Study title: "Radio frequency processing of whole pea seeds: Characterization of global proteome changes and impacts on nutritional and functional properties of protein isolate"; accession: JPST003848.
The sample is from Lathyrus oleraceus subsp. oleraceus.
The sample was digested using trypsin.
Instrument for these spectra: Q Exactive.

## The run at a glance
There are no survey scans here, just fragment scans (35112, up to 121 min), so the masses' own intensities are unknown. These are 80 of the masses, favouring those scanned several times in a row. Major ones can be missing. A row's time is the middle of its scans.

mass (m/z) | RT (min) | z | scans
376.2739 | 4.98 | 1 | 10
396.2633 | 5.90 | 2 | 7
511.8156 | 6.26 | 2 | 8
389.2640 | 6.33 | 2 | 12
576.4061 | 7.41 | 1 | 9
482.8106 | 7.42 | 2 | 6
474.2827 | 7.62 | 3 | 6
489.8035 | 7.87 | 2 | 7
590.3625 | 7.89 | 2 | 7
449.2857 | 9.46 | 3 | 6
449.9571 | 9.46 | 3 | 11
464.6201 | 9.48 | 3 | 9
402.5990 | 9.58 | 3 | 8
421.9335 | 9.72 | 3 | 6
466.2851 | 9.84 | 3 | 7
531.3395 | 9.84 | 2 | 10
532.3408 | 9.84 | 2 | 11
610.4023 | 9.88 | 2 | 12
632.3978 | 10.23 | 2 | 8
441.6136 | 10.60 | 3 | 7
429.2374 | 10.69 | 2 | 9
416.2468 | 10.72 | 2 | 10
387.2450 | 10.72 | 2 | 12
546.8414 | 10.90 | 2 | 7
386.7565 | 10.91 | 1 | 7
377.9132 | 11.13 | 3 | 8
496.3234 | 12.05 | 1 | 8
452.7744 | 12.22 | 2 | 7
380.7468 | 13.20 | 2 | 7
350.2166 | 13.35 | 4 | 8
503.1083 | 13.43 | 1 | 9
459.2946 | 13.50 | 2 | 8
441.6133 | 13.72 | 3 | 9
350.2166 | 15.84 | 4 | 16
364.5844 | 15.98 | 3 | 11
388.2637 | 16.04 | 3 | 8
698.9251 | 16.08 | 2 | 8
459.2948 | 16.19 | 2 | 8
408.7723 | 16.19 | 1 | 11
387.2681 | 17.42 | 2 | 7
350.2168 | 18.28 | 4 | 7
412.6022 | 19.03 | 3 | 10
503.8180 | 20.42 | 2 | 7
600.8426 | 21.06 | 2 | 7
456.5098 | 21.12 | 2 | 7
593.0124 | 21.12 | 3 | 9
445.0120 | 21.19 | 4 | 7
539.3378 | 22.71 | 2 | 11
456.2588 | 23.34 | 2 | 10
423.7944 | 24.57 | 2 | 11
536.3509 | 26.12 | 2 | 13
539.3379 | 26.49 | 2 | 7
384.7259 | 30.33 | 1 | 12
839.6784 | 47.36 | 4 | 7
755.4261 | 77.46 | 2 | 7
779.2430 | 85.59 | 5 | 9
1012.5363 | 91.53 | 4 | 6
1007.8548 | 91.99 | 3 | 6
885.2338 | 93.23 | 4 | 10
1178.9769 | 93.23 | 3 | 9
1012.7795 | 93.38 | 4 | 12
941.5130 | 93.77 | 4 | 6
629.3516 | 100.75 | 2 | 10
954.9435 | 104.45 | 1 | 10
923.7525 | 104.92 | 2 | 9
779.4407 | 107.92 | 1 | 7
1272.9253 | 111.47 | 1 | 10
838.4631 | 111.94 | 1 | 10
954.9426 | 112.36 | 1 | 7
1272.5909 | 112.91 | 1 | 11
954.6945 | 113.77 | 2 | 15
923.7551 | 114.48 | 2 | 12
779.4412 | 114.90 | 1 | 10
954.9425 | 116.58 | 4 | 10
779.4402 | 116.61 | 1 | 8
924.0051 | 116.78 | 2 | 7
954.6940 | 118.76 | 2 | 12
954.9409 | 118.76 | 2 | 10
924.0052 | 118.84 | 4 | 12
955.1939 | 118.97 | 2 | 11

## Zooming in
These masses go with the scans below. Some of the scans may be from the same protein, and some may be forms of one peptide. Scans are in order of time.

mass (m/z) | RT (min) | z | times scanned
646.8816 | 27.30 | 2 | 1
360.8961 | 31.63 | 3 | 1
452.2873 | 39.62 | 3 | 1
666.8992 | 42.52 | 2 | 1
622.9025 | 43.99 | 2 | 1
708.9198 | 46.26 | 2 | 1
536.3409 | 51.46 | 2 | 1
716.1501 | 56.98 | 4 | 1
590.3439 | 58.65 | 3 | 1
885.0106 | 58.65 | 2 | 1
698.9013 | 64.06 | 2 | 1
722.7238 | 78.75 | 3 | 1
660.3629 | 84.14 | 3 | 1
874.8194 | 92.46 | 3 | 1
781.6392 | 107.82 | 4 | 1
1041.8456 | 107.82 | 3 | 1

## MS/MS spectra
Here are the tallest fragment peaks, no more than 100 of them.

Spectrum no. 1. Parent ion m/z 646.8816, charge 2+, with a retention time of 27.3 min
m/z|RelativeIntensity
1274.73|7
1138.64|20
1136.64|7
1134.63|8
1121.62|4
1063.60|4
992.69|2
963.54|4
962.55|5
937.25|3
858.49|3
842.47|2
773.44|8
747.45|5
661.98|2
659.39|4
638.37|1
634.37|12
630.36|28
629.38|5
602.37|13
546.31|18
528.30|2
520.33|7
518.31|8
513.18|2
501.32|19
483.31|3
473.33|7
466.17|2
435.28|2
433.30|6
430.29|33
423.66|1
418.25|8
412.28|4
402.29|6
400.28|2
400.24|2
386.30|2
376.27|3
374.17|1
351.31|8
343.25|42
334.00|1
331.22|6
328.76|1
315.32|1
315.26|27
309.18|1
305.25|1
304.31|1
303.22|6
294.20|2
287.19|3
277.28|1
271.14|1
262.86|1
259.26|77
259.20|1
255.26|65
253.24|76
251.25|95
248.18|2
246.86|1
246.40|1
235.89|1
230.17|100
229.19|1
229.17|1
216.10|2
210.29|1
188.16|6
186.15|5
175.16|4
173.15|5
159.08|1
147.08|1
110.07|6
Ranking:
  (tmt)-TSQLNSGK(tmt) [fairly high, 90%]
Source protein: Protein groES (KIW84_073325, A0A9D4VQW3)
Labelled peaks: 230.17 = tag ion | 303.22 = a1 | 309.18 = y4-NH3 2+ | 331.22 = b1 | 376.27 = y1 | 400.24 = b2-H2O | 418.25 = b2 | 433.30 = y2 | 518.31 = a3 | 520.33 = y3 | 528.30 = b3-H2O | 546.31 = b3 | 634.37 = y4 | 638.37 = precursor-NH3 2+ | 659.39 = b4 | 747.45 = y5 | 773.44 = b5 | 858.49 = y6-NH3 | 962.55 = y7

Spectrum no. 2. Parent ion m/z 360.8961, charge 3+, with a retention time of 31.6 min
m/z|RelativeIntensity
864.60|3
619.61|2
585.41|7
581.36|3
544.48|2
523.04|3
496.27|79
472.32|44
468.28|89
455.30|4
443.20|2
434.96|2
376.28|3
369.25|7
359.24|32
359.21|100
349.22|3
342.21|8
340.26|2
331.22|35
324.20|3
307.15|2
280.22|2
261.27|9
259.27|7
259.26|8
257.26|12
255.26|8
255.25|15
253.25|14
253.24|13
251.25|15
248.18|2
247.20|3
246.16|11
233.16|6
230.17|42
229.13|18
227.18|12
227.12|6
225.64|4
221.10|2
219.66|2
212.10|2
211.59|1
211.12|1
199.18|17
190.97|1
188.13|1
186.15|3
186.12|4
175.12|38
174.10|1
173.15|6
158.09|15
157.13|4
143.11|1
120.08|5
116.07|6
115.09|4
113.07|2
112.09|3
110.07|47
Ranking:
  (tmt)-EHILLAR [high, 98%]
Source protein: Elongation factor Tu (KIW84_032255, A0A9D4XX16)
Labelled peaks: 110.07 = imm H | 112.09 = imm R-NH3 | 158.09 = y1-NH3 | 175.12 = y1 | 199.18 = IL-CO internal | 227.18 = IL internal | 229.13 = y2-NH3 | 230.17 = tag ion | 246.16 = y2 | 331.22 = a1 | 340.26 = ILL internal | 342.21 = y3-NH3 | 359.21 = b1 | 359.24 = y3 | 455.30 = y4-NH3 | 468.28 = a2 | 472.32 = y4 | 496.27 = b2 | 581.36 = a3 | 585.41 = y5

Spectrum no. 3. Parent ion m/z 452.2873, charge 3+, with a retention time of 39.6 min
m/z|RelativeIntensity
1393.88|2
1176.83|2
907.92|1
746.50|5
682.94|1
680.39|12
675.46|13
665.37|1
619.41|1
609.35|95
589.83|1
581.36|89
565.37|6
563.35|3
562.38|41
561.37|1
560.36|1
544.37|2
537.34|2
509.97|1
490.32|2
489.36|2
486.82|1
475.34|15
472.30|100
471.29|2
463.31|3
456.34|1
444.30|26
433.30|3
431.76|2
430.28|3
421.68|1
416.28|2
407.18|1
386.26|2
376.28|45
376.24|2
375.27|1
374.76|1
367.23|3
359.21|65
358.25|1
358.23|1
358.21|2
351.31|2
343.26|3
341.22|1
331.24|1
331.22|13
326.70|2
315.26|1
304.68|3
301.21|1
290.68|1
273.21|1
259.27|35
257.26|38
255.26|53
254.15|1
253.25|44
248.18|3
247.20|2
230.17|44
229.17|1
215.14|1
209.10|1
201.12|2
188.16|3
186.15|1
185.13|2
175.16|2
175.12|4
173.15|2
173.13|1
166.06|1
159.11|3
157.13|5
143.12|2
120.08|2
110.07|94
Ranking:
  (tmt)-EIHALSVK(tmt) [high, 99%]
Source protein: BolA-like protein 2 (KIW84_071322, A0A9D4ZVQ3)
Labelled peaks: 110.07 = imm H | 157.13 = AL-CO internal | 173.13 = LS-CO internal | 185.13 = AL internal | 201.12 = LS internal | 209.10 = HA internal | 230.17 = tag ion | 331.22 = a1 | 359.21 = b1 | 376.28 = y1 | 431.76 = b6-H2O 2+ | 444.30 = a2 | 472.30 = b2 | 475.34 = y2 | 544.37 = y3-H2O | 562.38 = y3 | 581.36 = a3 | 609.35 = b3 | 675.46 = y4 | 680.39 = b4 | 746.50 = y5

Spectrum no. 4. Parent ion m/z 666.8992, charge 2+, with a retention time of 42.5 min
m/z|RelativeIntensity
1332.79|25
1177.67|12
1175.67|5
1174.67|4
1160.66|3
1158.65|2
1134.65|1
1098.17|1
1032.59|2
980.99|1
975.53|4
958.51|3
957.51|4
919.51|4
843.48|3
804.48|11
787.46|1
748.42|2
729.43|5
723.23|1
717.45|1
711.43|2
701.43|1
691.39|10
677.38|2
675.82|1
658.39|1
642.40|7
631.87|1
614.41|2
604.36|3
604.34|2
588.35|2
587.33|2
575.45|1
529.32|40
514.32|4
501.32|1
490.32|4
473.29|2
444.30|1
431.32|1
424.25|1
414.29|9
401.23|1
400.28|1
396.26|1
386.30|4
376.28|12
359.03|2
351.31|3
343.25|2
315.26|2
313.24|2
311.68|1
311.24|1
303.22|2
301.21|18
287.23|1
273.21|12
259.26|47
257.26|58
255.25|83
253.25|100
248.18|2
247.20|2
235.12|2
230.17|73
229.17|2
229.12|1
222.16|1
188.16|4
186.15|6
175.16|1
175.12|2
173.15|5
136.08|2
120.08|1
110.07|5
Ranking:
  (tmt)-ALDLSNNK(tmt) [high, 99%]
Source protein: Leucine-rich repeat-containing N-terminal plant-type domain-containing protein (KIW84_072468, A0A9D4VMD1)
Labelled peaks: 230.17 = tag ion | 273.21 = a1 | 301.21 = b1 | 376.28 = y1 | 386.30 = a2 | 414.29 = b2 | 473.29 = y2-NH3 | 490.32 = y2 | 501.32 = a3 | 529.32 = b3 | 587.33 = y3-NH3 | 604.36 = y3 | 614.41 = a4 | 642.40 = b4 | 658.39 = precursor-NH3 2+ | 691.39 = y4 | 711.43 = b5-H2O | 729.43 = b5 | 787.46 = y5-NH3 | 804.48 = y5 | 843.48 = b6 | 919.51 = y6 | 957.51 = b7 | 1032.59 = y7 | 1332.79 = precursor

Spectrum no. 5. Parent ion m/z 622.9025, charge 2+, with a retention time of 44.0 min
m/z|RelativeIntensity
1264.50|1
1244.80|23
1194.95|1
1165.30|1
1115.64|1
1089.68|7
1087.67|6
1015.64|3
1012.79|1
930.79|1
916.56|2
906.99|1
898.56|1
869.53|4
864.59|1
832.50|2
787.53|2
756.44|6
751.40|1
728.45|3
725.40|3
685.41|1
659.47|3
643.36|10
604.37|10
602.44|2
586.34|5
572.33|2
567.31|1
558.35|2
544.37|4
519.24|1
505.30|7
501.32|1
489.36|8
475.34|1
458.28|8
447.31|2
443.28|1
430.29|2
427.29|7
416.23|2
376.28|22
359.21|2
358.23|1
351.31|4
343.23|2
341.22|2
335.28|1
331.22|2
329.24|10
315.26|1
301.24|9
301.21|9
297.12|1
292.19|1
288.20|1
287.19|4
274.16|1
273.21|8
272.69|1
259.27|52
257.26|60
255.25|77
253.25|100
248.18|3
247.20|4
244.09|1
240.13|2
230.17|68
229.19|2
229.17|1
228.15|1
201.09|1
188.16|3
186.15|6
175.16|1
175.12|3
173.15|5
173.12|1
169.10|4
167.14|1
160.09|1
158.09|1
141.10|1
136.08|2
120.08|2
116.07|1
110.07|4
Ranking:
  (tmt)-VEQGIIK(tmt) [fairly high, 90%]
Source protein: Elongation factor Tu (KIW84_032255, A0A9D4XX16)
Labelled peaks: 230.17 = tag ion | 301.24 = a1 | 329.24 = b1 | 376.28 = y1 | 430.29 = a2 | 458.28 = b2 | 489.36 = y2 | 558.35 = a3 | 586.34 = b3 | 602.44 = y3 | 643.36 = b4 | 659.47 = y4 | 728.45 = a5 | 756.44 = b5 | 787.53 = y5 | 869.53 = b6 | 898.56 = y6-H2O | 916.56 = y6 | 1244.80 = precursor

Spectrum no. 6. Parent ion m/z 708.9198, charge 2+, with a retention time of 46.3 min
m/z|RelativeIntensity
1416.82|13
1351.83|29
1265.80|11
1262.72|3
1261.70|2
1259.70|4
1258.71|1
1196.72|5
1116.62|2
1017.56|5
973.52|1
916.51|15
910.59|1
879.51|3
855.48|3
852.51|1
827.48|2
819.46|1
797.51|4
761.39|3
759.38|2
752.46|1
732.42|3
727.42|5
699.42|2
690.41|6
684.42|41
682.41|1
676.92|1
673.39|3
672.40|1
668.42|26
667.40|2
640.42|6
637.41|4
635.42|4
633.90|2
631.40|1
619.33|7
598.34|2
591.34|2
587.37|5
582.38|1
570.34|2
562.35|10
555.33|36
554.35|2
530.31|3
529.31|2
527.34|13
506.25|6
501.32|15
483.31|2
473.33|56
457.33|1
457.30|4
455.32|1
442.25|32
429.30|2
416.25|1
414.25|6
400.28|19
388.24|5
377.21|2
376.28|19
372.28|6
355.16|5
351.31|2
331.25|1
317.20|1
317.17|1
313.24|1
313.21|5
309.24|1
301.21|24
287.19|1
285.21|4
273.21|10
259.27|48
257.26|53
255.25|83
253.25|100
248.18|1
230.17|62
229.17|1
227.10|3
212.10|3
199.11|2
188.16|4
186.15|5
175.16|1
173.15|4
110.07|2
Ranking:
  (tmt)-AVTPEQWK(tmt) [high, 99%]
Source protein: BolA-like protein 2 (KIW84_071322, A0A9D4ZVQ3)
Labelled peaks: 230.17 = tag ion | 273.21 = a1 | 301.21 = b1 | 355.16 = PEQ internal | 372.28 = a2 | 376.28 = y1 | 400.28 = b2 | 473.33 = a3 | 483.31 = b3-H2O | 501.32 = b3 | 562.35 = y2 | 672.40 = y3-H2O | 673.39 = y3-NH3 | 690.41 = y3 | 699.42 = a5 | 727.42 = b5 | 819.46 = y4 | 827.48 = a6 | 855.48 = b6 | 916.51 = y5 | 1017.56 = y6 | 1116.62 = y7 | 1416.82 = precursor

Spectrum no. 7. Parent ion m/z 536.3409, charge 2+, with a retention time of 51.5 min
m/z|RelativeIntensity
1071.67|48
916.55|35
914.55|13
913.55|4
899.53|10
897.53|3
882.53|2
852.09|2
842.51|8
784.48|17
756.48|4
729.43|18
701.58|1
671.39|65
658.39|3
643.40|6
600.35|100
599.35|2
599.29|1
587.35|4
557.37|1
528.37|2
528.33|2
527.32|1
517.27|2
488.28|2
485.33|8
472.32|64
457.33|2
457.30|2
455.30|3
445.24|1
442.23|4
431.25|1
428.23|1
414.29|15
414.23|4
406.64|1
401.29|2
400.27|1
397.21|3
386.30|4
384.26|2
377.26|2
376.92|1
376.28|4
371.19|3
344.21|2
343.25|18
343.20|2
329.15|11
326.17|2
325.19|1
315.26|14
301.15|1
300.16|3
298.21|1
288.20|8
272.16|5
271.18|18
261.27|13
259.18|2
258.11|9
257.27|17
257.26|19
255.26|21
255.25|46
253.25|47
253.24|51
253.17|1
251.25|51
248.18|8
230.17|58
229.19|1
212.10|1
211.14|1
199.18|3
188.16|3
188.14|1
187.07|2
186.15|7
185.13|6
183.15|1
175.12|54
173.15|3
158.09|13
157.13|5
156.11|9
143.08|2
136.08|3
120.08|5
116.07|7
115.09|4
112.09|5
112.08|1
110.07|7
Ranking:
  (tmt)-LAADAILR [high, 99%]
Source protein: Ubiquitin carboxyl-terminal hydrolase (KIW84_056941, A0A9D5AN76)
Labelled peaks: 112.09 = imm R-NH3 | 115.09 = AA-CO internal | 143.08 = AA internal | 157.13 = AI-CO internal | 158.09 = y1-NH3 | 175.12 = y1 | 185.13 = AI internal | 187.07 = AD internal | 230.17 = tag ion | 258.11 = AAD internal | 271.18 = y2-NH3 | 288.20 = y2 | 298.21 = AIL internal | 300.16 = DAI internal | 315.26 = a1 | 329.15 = AADA internal | 343.25 = b1 | 371.19 = ADAI internal | 384.26 = y3-NH3 | 386.30 = a2 | 401.29 = y3 | 414.29 = b2 | 455.30 = y4-NH3 | 472.32 = y4 | 485.33 = b3 | 587.35 = y5 | 600.35 = b4 | 643.40 = a5 | 658.39 = y6 | 671.39 = b5 | 729.43 = y7 | 756.48 = a6 | 784.48 = b6 | 1071.67 = precursor

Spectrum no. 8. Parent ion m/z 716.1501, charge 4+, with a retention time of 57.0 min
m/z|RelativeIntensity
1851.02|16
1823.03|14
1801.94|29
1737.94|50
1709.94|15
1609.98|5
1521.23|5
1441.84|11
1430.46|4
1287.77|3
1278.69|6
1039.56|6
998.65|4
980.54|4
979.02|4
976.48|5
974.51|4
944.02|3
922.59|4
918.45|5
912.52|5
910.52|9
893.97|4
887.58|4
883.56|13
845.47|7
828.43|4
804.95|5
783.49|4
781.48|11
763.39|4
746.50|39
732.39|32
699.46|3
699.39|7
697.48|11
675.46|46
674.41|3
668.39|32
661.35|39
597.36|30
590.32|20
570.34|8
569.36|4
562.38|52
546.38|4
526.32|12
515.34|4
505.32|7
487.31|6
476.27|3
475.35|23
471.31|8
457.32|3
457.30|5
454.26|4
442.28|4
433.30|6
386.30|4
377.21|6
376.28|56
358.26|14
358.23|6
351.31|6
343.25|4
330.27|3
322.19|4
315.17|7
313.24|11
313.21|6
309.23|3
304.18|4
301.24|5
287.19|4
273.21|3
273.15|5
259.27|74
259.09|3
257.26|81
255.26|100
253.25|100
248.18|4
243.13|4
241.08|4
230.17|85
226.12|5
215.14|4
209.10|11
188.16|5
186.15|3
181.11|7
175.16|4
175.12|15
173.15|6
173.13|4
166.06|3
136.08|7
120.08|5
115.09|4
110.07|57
Relative to scan 3, this peptide measures about 1506.73 Da heavier. The peaks in common include that scan's y1, y2, y3, y4 and y5.
Ranking:
  (tmt)-M(ox)VNAALEEEM(ox)K(tmt)EIHALSVK(tmt) [high, 99%]
Source protein: BolA-like protein 2 (KIW84_071322, A0A9D4ZVQ3)
Labelled peaks: 110.07 = imm H | 230.17 = tag ion | 322.19 = IHA internal | 358.26 = y1-H2O | 376.28 = y1 | 377.21 = b1 | 442.28 = y6 2+ | 475.35 = y2 | 476.27 = b2 | 526.32 = b3-CH4SO | 562.38 = y3 | 590.32 = b3 | 597.36 = b4-CH4SO | 661.35 = b4 | 668.39 = b5-CH4SO | 675.46 = y4 | 732.39 = b5 | 746.50 = y5 | 763.39 = EEM(ox)K(tmt) internal | 781.48 = b6-CH4SO | 845.47 = b6 | 883.56 = y6 | 910.52 = b7-CH4SO | 974.51 = b7 | 1039.56 = b8-CH4SO | 1801.94 = b12-CH4SO

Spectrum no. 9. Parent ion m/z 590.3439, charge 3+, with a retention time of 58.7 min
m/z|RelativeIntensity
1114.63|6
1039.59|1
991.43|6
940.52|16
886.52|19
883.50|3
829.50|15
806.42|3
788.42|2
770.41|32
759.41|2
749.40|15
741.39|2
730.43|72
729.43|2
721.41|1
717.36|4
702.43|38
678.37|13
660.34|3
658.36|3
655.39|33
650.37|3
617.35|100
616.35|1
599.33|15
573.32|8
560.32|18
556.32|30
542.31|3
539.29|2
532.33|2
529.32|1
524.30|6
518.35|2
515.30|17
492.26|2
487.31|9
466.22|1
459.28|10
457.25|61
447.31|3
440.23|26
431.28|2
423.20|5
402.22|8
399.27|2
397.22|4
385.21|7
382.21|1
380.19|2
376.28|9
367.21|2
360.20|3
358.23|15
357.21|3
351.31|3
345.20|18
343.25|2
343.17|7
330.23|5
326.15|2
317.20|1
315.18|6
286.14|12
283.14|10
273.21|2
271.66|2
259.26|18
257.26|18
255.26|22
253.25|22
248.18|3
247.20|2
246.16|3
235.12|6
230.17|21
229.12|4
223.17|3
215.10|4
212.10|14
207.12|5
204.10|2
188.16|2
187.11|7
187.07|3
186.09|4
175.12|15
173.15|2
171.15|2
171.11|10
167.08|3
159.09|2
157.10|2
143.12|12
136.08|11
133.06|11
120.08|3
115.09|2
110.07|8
Ranking:
  (tmt)-QTTGIVGLDVVPNAR [high, 99%]
Source protein: Uncharacterized protein (KIW84_058251, A0A9D5AP42)
Labelled peaks: 143.12 = GI-CO internal | 157.10 = VG internal | 171.11 = GI internal | 175.12 = y1 | 186.09 = NA internal | 187.11 = DV-CO internal | 212.10 = PN internal | 215.10 = DV internal | 229.12 = LD internal | 230.17 = tag ion | 246.16 = y2 | 283.14 = PNA internal | 286.14 = GLD internal | 330.23 = a1 | 343.17 = y3-NH3 | 358.23 = b1 | 360.20 = y3 | 382.21 = VPNA internal | 385.21 = VGLD internal | 431.28 = a2 | 440.23 = y4-NH3 | 457.25 = y4 | 459.28 = b2 | 532.33 = a3 | 539.29 = y5-NH3 | 542.31 = b3-H2O | 556.32 = y5 | 560.32 = b3 | 599.33 = b4-H2O | 617.35 = b4 | 655.39 = y6 | 702.43 = a5 | 730.43 = b5 | 770.41 = y7 | 829.50 = b6 | 883.50 = y8 | 886.52 = b7 | 940.52 = y9 | 1039.59 = y10 | 1114.63 = b9

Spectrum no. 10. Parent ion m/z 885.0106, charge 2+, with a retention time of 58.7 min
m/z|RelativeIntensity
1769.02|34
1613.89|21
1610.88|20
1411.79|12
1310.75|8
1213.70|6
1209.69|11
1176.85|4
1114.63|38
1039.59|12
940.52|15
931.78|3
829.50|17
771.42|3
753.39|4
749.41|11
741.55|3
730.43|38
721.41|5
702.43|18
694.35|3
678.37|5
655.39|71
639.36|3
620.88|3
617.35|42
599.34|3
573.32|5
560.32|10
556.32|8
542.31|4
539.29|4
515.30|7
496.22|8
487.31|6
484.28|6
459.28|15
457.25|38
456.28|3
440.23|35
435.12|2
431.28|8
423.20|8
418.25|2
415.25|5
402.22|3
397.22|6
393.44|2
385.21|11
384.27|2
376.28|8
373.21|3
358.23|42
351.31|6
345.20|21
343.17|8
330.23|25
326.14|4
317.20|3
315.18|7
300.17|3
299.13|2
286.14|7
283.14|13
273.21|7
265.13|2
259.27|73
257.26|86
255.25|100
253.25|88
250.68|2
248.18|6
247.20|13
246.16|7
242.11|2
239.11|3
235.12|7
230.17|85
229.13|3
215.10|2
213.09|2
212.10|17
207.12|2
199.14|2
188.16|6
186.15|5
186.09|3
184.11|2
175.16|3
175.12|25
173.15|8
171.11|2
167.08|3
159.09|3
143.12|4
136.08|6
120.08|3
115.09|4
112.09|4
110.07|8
The same neutral mass as scan 9, at another charge and at about the same time. The peaks in common include that scan's b9, y1, y2, y4, y5, y6, y9 and y10.
Ranking:
  (tmt)-QTTGIVGLDVVPNAR [high, 99%]
Source protein: Uncharacterized protein (KIW84_058251, A0A9D5AP42)
Labelled peaks: 112.09 = imm R-NH3 | 175.12 = y1 | 229.13 = y2-NH3 | 230.17 = tag ion | 246.16 = y2 | 283.14 = PNA internal | 286.14 = GLD internal | 330.23 = a1 | 343.17 = y3-NH3 | 358.23 = b1 | 373.21 = TTGI internal | 385.21 = VGLD internal | 431.28 = a2 | 440.23 = y4-NH3 | 457.25 = y4 | 459.28 = b2 | 539.29 = y5-NH3 | 542.31 = b3-H2O | 556.32 = y5 | 560.32 = b3 | 599.34 = b4-H2O | 617.35 = b4 | 655.39 = y6 | 702.43 = a5 | 730.43 = b5 | 753.39 = y7-NH3 | 829.50 = b6 | 940.52 = y9 | 1039.59 = y10 | 1114.63 = b9 | 1209.69 = y12 | 1213.70 = b10 | 1310.75 = y13 | 1411.79 = y14 | 1769.02 = precursor

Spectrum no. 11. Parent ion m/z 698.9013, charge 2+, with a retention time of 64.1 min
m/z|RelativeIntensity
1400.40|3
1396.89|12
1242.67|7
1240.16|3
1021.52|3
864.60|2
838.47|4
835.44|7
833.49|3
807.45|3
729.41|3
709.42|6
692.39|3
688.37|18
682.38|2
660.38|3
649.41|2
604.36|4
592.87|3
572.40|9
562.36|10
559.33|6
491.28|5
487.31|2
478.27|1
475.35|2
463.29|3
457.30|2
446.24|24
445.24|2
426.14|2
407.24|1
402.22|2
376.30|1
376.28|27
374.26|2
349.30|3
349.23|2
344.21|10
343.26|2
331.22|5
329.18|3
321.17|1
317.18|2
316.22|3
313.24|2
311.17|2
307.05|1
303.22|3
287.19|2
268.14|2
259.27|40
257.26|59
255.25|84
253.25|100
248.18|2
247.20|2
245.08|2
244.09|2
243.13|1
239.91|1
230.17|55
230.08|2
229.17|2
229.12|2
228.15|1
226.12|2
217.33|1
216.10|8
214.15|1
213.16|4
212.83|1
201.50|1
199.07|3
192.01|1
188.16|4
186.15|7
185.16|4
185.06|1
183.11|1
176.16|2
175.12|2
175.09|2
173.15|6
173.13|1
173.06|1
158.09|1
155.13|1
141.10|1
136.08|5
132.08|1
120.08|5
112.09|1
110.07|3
Ranking:
  (tmt)-TDLEFWK(tmt) [high, 99%]
Source protein: GABA/polyamine transporter (KIW84_055046, A0A9D4WX84)
Labelled peaks: 120.08 = imm F | 230.17 = tag ion | 303.22 = a1 | 331.22 = b1 | 376.28 = y1 | 446.24 = b2 | 559.33 = b3 | 562.36 = y2 | 660.38 = a4 | 688.37 = b4 | 709.42 = y3 | 807.45 = a5 | 835.44 = b5 | 838.47 = y4 | 1021.52 = b6

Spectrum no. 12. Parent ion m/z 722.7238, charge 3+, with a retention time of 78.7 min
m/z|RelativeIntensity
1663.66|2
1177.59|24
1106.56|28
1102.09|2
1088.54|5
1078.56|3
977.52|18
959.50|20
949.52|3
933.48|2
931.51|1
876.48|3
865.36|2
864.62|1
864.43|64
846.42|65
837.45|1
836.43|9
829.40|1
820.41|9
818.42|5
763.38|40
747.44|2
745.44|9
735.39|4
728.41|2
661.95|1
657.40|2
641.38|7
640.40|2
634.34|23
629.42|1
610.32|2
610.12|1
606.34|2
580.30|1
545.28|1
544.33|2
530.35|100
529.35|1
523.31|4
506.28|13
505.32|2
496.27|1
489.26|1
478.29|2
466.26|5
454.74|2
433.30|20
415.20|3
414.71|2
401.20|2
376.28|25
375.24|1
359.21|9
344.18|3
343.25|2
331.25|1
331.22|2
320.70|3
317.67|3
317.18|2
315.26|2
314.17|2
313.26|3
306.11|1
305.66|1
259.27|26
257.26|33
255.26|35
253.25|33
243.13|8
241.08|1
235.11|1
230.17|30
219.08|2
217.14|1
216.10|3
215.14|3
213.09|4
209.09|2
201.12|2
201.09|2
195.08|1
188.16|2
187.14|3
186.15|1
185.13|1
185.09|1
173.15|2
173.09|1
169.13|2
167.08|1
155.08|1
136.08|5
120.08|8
Ranking:
  (tmt)-EFQETLEALMSQPGK(tmt) [high, 99%]
Source protein: Uncharacterized protein (KIW84_058251, A0A9D5AP42)
Labelled peaks: 120.08 = imm F | 155.08 = PG internal | 173.09 = EA-CO internal | 185.13 = AL internal | 187.14 = TL-CO internal | 201.09 = EA internal | 215.14 = TL internal | 216.10 = SQ internal | 219.08 = MS internal | 230.17 = tag ion | 243.13 = LE internal | 314.17 = LEA internal | 331.22 = a1 | 344.18 = ETL internal | 359.21 = b1 | 376.28 = y1 | 433.30 = y2 | 478.29 = a2 | 506.28 = b2 | 530.35 = y3 | 606.34 = a3 | 634.34 = b3 | 640.40 = y4-H2O | 641.38 = y4-NH3 | 728.41 = y5-NH3 | 735.39 = a4 | 745.44 = y5 | 763.38 = b4 | 836.43 = a5 | 846.42 = b5-H2O | 864.43 = b5 | 876.48 = y6 | 949.52 = a6 | 959.50 = b6-H2O | 977.52 = b6 | 1078.56 = a7 | 1088.54 = b7-H2O | 1106.56 = b7 | 1177.59 = b8

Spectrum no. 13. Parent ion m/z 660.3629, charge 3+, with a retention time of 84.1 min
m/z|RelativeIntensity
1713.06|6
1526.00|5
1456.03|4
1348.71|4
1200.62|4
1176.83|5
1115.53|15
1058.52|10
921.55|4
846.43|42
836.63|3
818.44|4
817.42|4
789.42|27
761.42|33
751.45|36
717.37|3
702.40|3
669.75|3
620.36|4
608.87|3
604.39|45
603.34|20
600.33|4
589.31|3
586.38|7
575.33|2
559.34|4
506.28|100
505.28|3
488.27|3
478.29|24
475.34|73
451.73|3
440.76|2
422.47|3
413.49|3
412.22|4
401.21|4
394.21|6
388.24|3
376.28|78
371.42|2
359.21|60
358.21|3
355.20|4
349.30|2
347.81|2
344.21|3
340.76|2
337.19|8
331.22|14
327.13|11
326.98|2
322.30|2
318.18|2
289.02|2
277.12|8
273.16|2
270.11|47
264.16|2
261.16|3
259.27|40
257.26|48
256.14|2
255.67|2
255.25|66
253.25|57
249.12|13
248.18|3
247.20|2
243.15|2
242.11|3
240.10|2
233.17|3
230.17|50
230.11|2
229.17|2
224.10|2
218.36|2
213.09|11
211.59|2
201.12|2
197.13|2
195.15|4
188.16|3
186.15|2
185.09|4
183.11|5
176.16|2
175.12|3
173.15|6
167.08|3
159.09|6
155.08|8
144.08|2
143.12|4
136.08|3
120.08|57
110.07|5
Ranking:
  (tmt)-EFPWGPDGLFEVK(tmt) [high, 99%]
Source protein: Cytochrome c oxidase subunit 6A (KIW84_042461, A0A9D5AMQ1)
Labelled peaks: 120.08 = imm F | 155.08 = GP internal | 159.09 = imm W | 185.09 = PD-CO internal | 213.09 = PD internal | 230.17 = tag ion | 233.17 = LF-CO internal | 249.12 = FE-CO internal | 261.16 = LF internal | 270.11 = GPD internal | 277.12 = FE internal | 318.18 = GLF internal | 327.13 = GPDG internal | 331.22 = a1 | 359.21 = b1 | 376.28 = y1 | 475.34 = y2 | 478.29 = a2 | 488.27 = b2-H2O | 506.28 = b2 | 575.33 = a3 | 586.38 = y3-H2O | 603.34 = b3 | 604.39 = y3 | 751.45 = y4 | 761.42 = a4 | 789.42 = b4 | 818.44 = a5 | 846.43 = b5 | 921.55 = y6 | 1058.52 = b7 | 1115.53 = b8

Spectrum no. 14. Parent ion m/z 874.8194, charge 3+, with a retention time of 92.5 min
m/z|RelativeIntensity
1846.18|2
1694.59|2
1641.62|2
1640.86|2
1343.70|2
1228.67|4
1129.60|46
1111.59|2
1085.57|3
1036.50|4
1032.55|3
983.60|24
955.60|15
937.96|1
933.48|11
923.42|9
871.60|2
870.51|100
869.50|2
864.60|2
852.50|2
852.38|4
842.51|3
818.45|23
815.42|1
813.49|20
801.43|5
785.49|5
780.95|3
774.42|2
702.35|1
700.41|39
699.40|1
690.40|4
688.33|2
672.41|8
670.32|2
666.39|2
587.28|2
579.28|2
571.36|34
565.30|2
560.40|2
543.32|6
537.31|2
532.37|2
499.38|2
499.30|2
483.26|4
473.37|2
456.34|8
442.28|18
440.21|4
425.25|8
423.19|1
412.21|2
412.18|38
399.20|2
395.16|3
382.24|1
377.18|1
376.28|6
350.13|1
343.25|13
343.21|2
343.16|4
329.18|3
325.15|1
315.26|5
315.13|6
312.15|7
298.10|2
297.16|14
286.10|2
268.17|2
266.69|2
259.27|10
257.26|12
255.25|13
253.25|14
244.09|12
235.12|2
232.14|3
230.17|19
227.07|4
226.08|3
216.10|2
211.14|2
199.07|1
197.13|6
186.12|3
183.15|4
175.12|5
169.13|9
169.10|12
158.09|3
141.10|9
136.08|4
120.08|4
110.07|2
Ranking:
  (tmt)-LLDELGIPAQDVPVDQFTPLGR [high, 99%]
Source protein: isopentenyl-diphosphate Delta-isomerase (KIW84_033422, A0A9D4Y0M5)
Labelled peaks: 120.08 = imm F | 141.10 = PA-CO internal | 158.09 = y1-NH3 | 169.10 = PA internal | 169.13 = VP-CO internal | 175.12 = y1 | 183.15 = IP-CO internal | 197.13 = VP internal | 211.14 = IP internal | 216.10 = QD-CO internal | 230.17 = tag ion | 232.14 = y2 | 244.09 = QD internal | 268.17 = GIP internal | 297.16 = PAQ internal | 312.15 = DVP internal | 315.13 = AQD internal | 315.26 = a1 | 343.16 = QDV internal | 343.25 = b1 | 377.18 = QFT internal | 412.18 = PAQD internal | 425.25 = y4-NH3 | 440.21 = QDVP internal | 442.28 = y4 | 456.34 = b2 | 543.32 = y5 | 565.30 = y10 2+ | 571.36 = b3 | 587.28 = PVDQF internal | 672.41 = a4 | 688.33 = PVDQFT internal | 690.40 = y6 | 700.41 = b4 | 785.49 = a5 | 801.43 = y7-NH3 | 813.49 = b5 | 818.45 = y7 | 842.51 = a6 | 852.50 = b6-H2O | 870.51 = b6 | 933.48 = y8 | 955.60 = a7 | 983.60 = b7 | 1032.55 = y9 | 1111.59 = y10-H2O | 1129.60 = y10 | 1228.67 = y11 | 1343.70 = y12

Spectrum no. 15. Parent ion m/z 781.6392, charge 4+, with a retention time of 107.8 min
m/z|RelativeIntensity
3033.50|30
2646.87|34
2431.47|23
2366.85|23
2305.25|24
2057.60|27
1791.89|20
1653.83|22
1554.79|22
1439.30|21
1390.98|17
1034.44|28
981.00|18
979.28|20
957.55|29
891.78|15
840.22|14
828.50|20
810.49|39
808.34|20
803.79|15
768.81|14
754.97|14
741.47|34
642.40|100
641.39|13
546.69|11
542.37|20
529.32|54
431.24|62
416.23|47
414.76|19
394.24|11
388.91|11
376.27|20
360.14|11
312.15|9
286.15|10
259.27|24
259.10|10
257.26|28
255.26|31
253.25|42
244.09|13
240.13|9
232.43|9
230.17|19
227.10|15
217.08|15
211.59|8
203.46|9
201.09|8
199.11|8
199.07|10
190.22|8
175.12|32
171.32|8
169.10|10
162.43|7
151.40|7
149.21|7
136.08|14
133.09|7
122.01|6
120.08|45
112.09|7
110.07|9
Ranking:
  [+229.1629]-ADILVSELLGSFGDNELSPEC[+45.9877]LDGAQR [fairly high, 90%]
Source protein: Protein arginine N-methyltransferase (KIW84_050936, A0A9D4WIR2)
Labelled peaks: 112.09 = imm R-NH3 | 120.08 = imm F | 175.12 = y1 | 230.17 = tag ion | 244.09 = DGA internal | 286.15 = y2-NH3 | 416.23 = b2 | 431.24 = y4 | 529.32 = b3 | 642.40 = b4 | 741.47 = b5 | 808.34 = y7 | 810.49 = b6-H2O | 828.50 = b6 | 957.55 = b7 | 1034.44 = y9

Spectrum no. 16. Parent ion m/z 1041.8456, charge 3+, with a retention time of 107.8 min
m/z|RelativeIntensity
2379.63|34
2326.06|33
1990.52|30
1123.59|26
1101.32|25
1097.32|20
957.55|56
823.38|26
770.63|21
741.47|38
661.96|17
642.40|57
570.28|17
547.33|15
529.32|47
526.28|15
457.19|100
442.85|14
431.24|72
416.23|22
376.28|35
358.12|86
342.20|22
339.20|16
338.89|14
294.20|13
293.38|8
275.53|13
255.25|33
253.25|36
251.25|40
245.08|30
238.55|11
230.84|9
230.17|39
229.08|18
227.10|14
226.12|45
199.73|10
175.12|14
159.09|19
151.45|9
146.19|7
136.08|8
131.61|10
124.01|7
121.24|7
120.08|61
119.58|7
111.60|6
Same neutral mass as scan 15, in a different charge state and at about the same time. Recurring here: that scan's b2, b3, b4, b5, b7, y1 and y4.
Ranking:
  [+229.1629]-ADILVSELLGSFGDNELSPEC[+45.9877]LDGAQR [fairly high, 90%]
Source protein: Protein arginine N-methyltransferase (KIW84_050936, A0A9D4WIR2)
Labelled peaks: 120.08 = imm F | 175.12 = y1 | 230.17 = tag ion | 342.20 = DIL internal | 416.23 = b2 | 431.24 = y4 | 529.32 = b3 | 642.40 = b4 | 741.47 = b5 | 957.55 = b7

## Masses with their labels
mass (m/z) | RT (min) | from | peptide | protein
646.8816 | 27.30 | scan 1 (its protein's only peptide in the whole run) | (tmt)-TSQLNSGK(tmt) | Protein groES (A0A9D4VQW3) (rests on one peptide)
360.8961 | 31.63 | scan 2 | (tmt)-EHILLAR | Elongation factor Tu (A0A9D4XX16)
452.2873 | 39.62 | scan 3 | (tmt)-EIHALSVK(tmt) | BolA-like protein 2 (A0A9D4ZVQ3)
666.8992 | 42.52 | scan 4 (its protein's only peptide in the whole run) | (tmt)-ALDLSNNK(tmt) | Leucine-rich repeat-containing N-terminal plant-type domain-containing protein (A0A9D4VMD1) (rests on one peptide)
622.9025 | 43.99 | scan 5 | (tmt)-VEQGIIK(tmt) | Elongation factor Tu (A0A9D4XX16)
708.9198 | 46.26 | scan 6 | (tmt)-AVTPEQWK(tmt) | BolA-like protein 2 (A0A9D4ZVQ3)
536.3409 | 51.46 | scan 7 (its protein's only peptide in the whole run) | (tmt)-LAADAILR | Ubiquitin carboxyl-terminal hydrolase (A0A9D5AN76) (rests on one peptide)
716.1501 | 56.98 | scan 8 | (tmt)-M(ox)VNAALEEEM(ox)K(tmt)EIHALSVK(tmt) | BolA-like protein 2 (A0A9D4ZVQ3)
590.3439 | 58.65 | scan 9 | (tmt)-QTTGIVGLDVVPNAR | Uncharacterized protein (A0A9D5AP42)
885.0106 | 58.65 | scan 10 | (tmt)-QTTGIVGLDVVPNAR | Uncharacterized protein (A0A9D5AP42)
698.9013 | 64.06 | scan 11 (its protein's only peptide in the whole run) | (tmt)-TDLEFWK(tmt) | GABA/polyamine transporter (A0A9D4WX84) (rests on one peptide)
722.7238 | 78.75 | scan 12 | (tmt)-EFQETLEALMSQPGK(tmt) | Uncharacterized protein (A0A9D5AP42)
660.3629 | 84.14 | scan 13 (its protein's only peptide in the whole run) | (tmt)-EFPWGPDGLFEVK(tmt) | Cytochrome c oxidase subunit 6A (A0A9D5AMQ1) (rests on one peptide)
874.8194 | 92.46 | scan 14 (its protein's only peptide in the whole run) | (tmt)-LLDELGIPAQDVPVDQFTPLGR | isopentenyl-diphosphate Delta-isomerase (A0A9D4Y0M5) (rests on one peptide)
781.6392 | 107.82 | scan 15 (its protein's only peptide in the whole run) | [+229.1629]-ADILVSELLGSFGDNELSPEC[+45.9877]LDGAQR | Protein arginine N-methyltransferase (A0A9D4WIR2) (rests on one peptide)
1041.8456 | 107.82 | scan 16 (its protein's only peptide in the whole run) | [+229.1629]-ADILVSELLGSFGDNELSPEC[+45.9877]LDGAQR | Protein arginine N-methyltransferase (A0A9D4WIR2) (rests on one peptide)

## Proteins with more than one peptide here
- Scans 2 and 5: 2 peptides of Elongation factor Tu (KIW84_032255, A0A9D4XX16). These scans cover residues 175-181 and 291-297 of its 455 residues.
- Scans 3, 6 and 8: 3 peptides of BolA-like protein 2 (KIW84_071322, A0A9D4ZVQ3). These scans cover residues 54-72 and 74-81 of its 93 residues.
- Scans 9, 10 and 12: 2 peptides of Uncharacterized protein (KIW84_058251, A0A9D5AP42). These scans cover residues 16-30 and 141-155 of its 182 residues.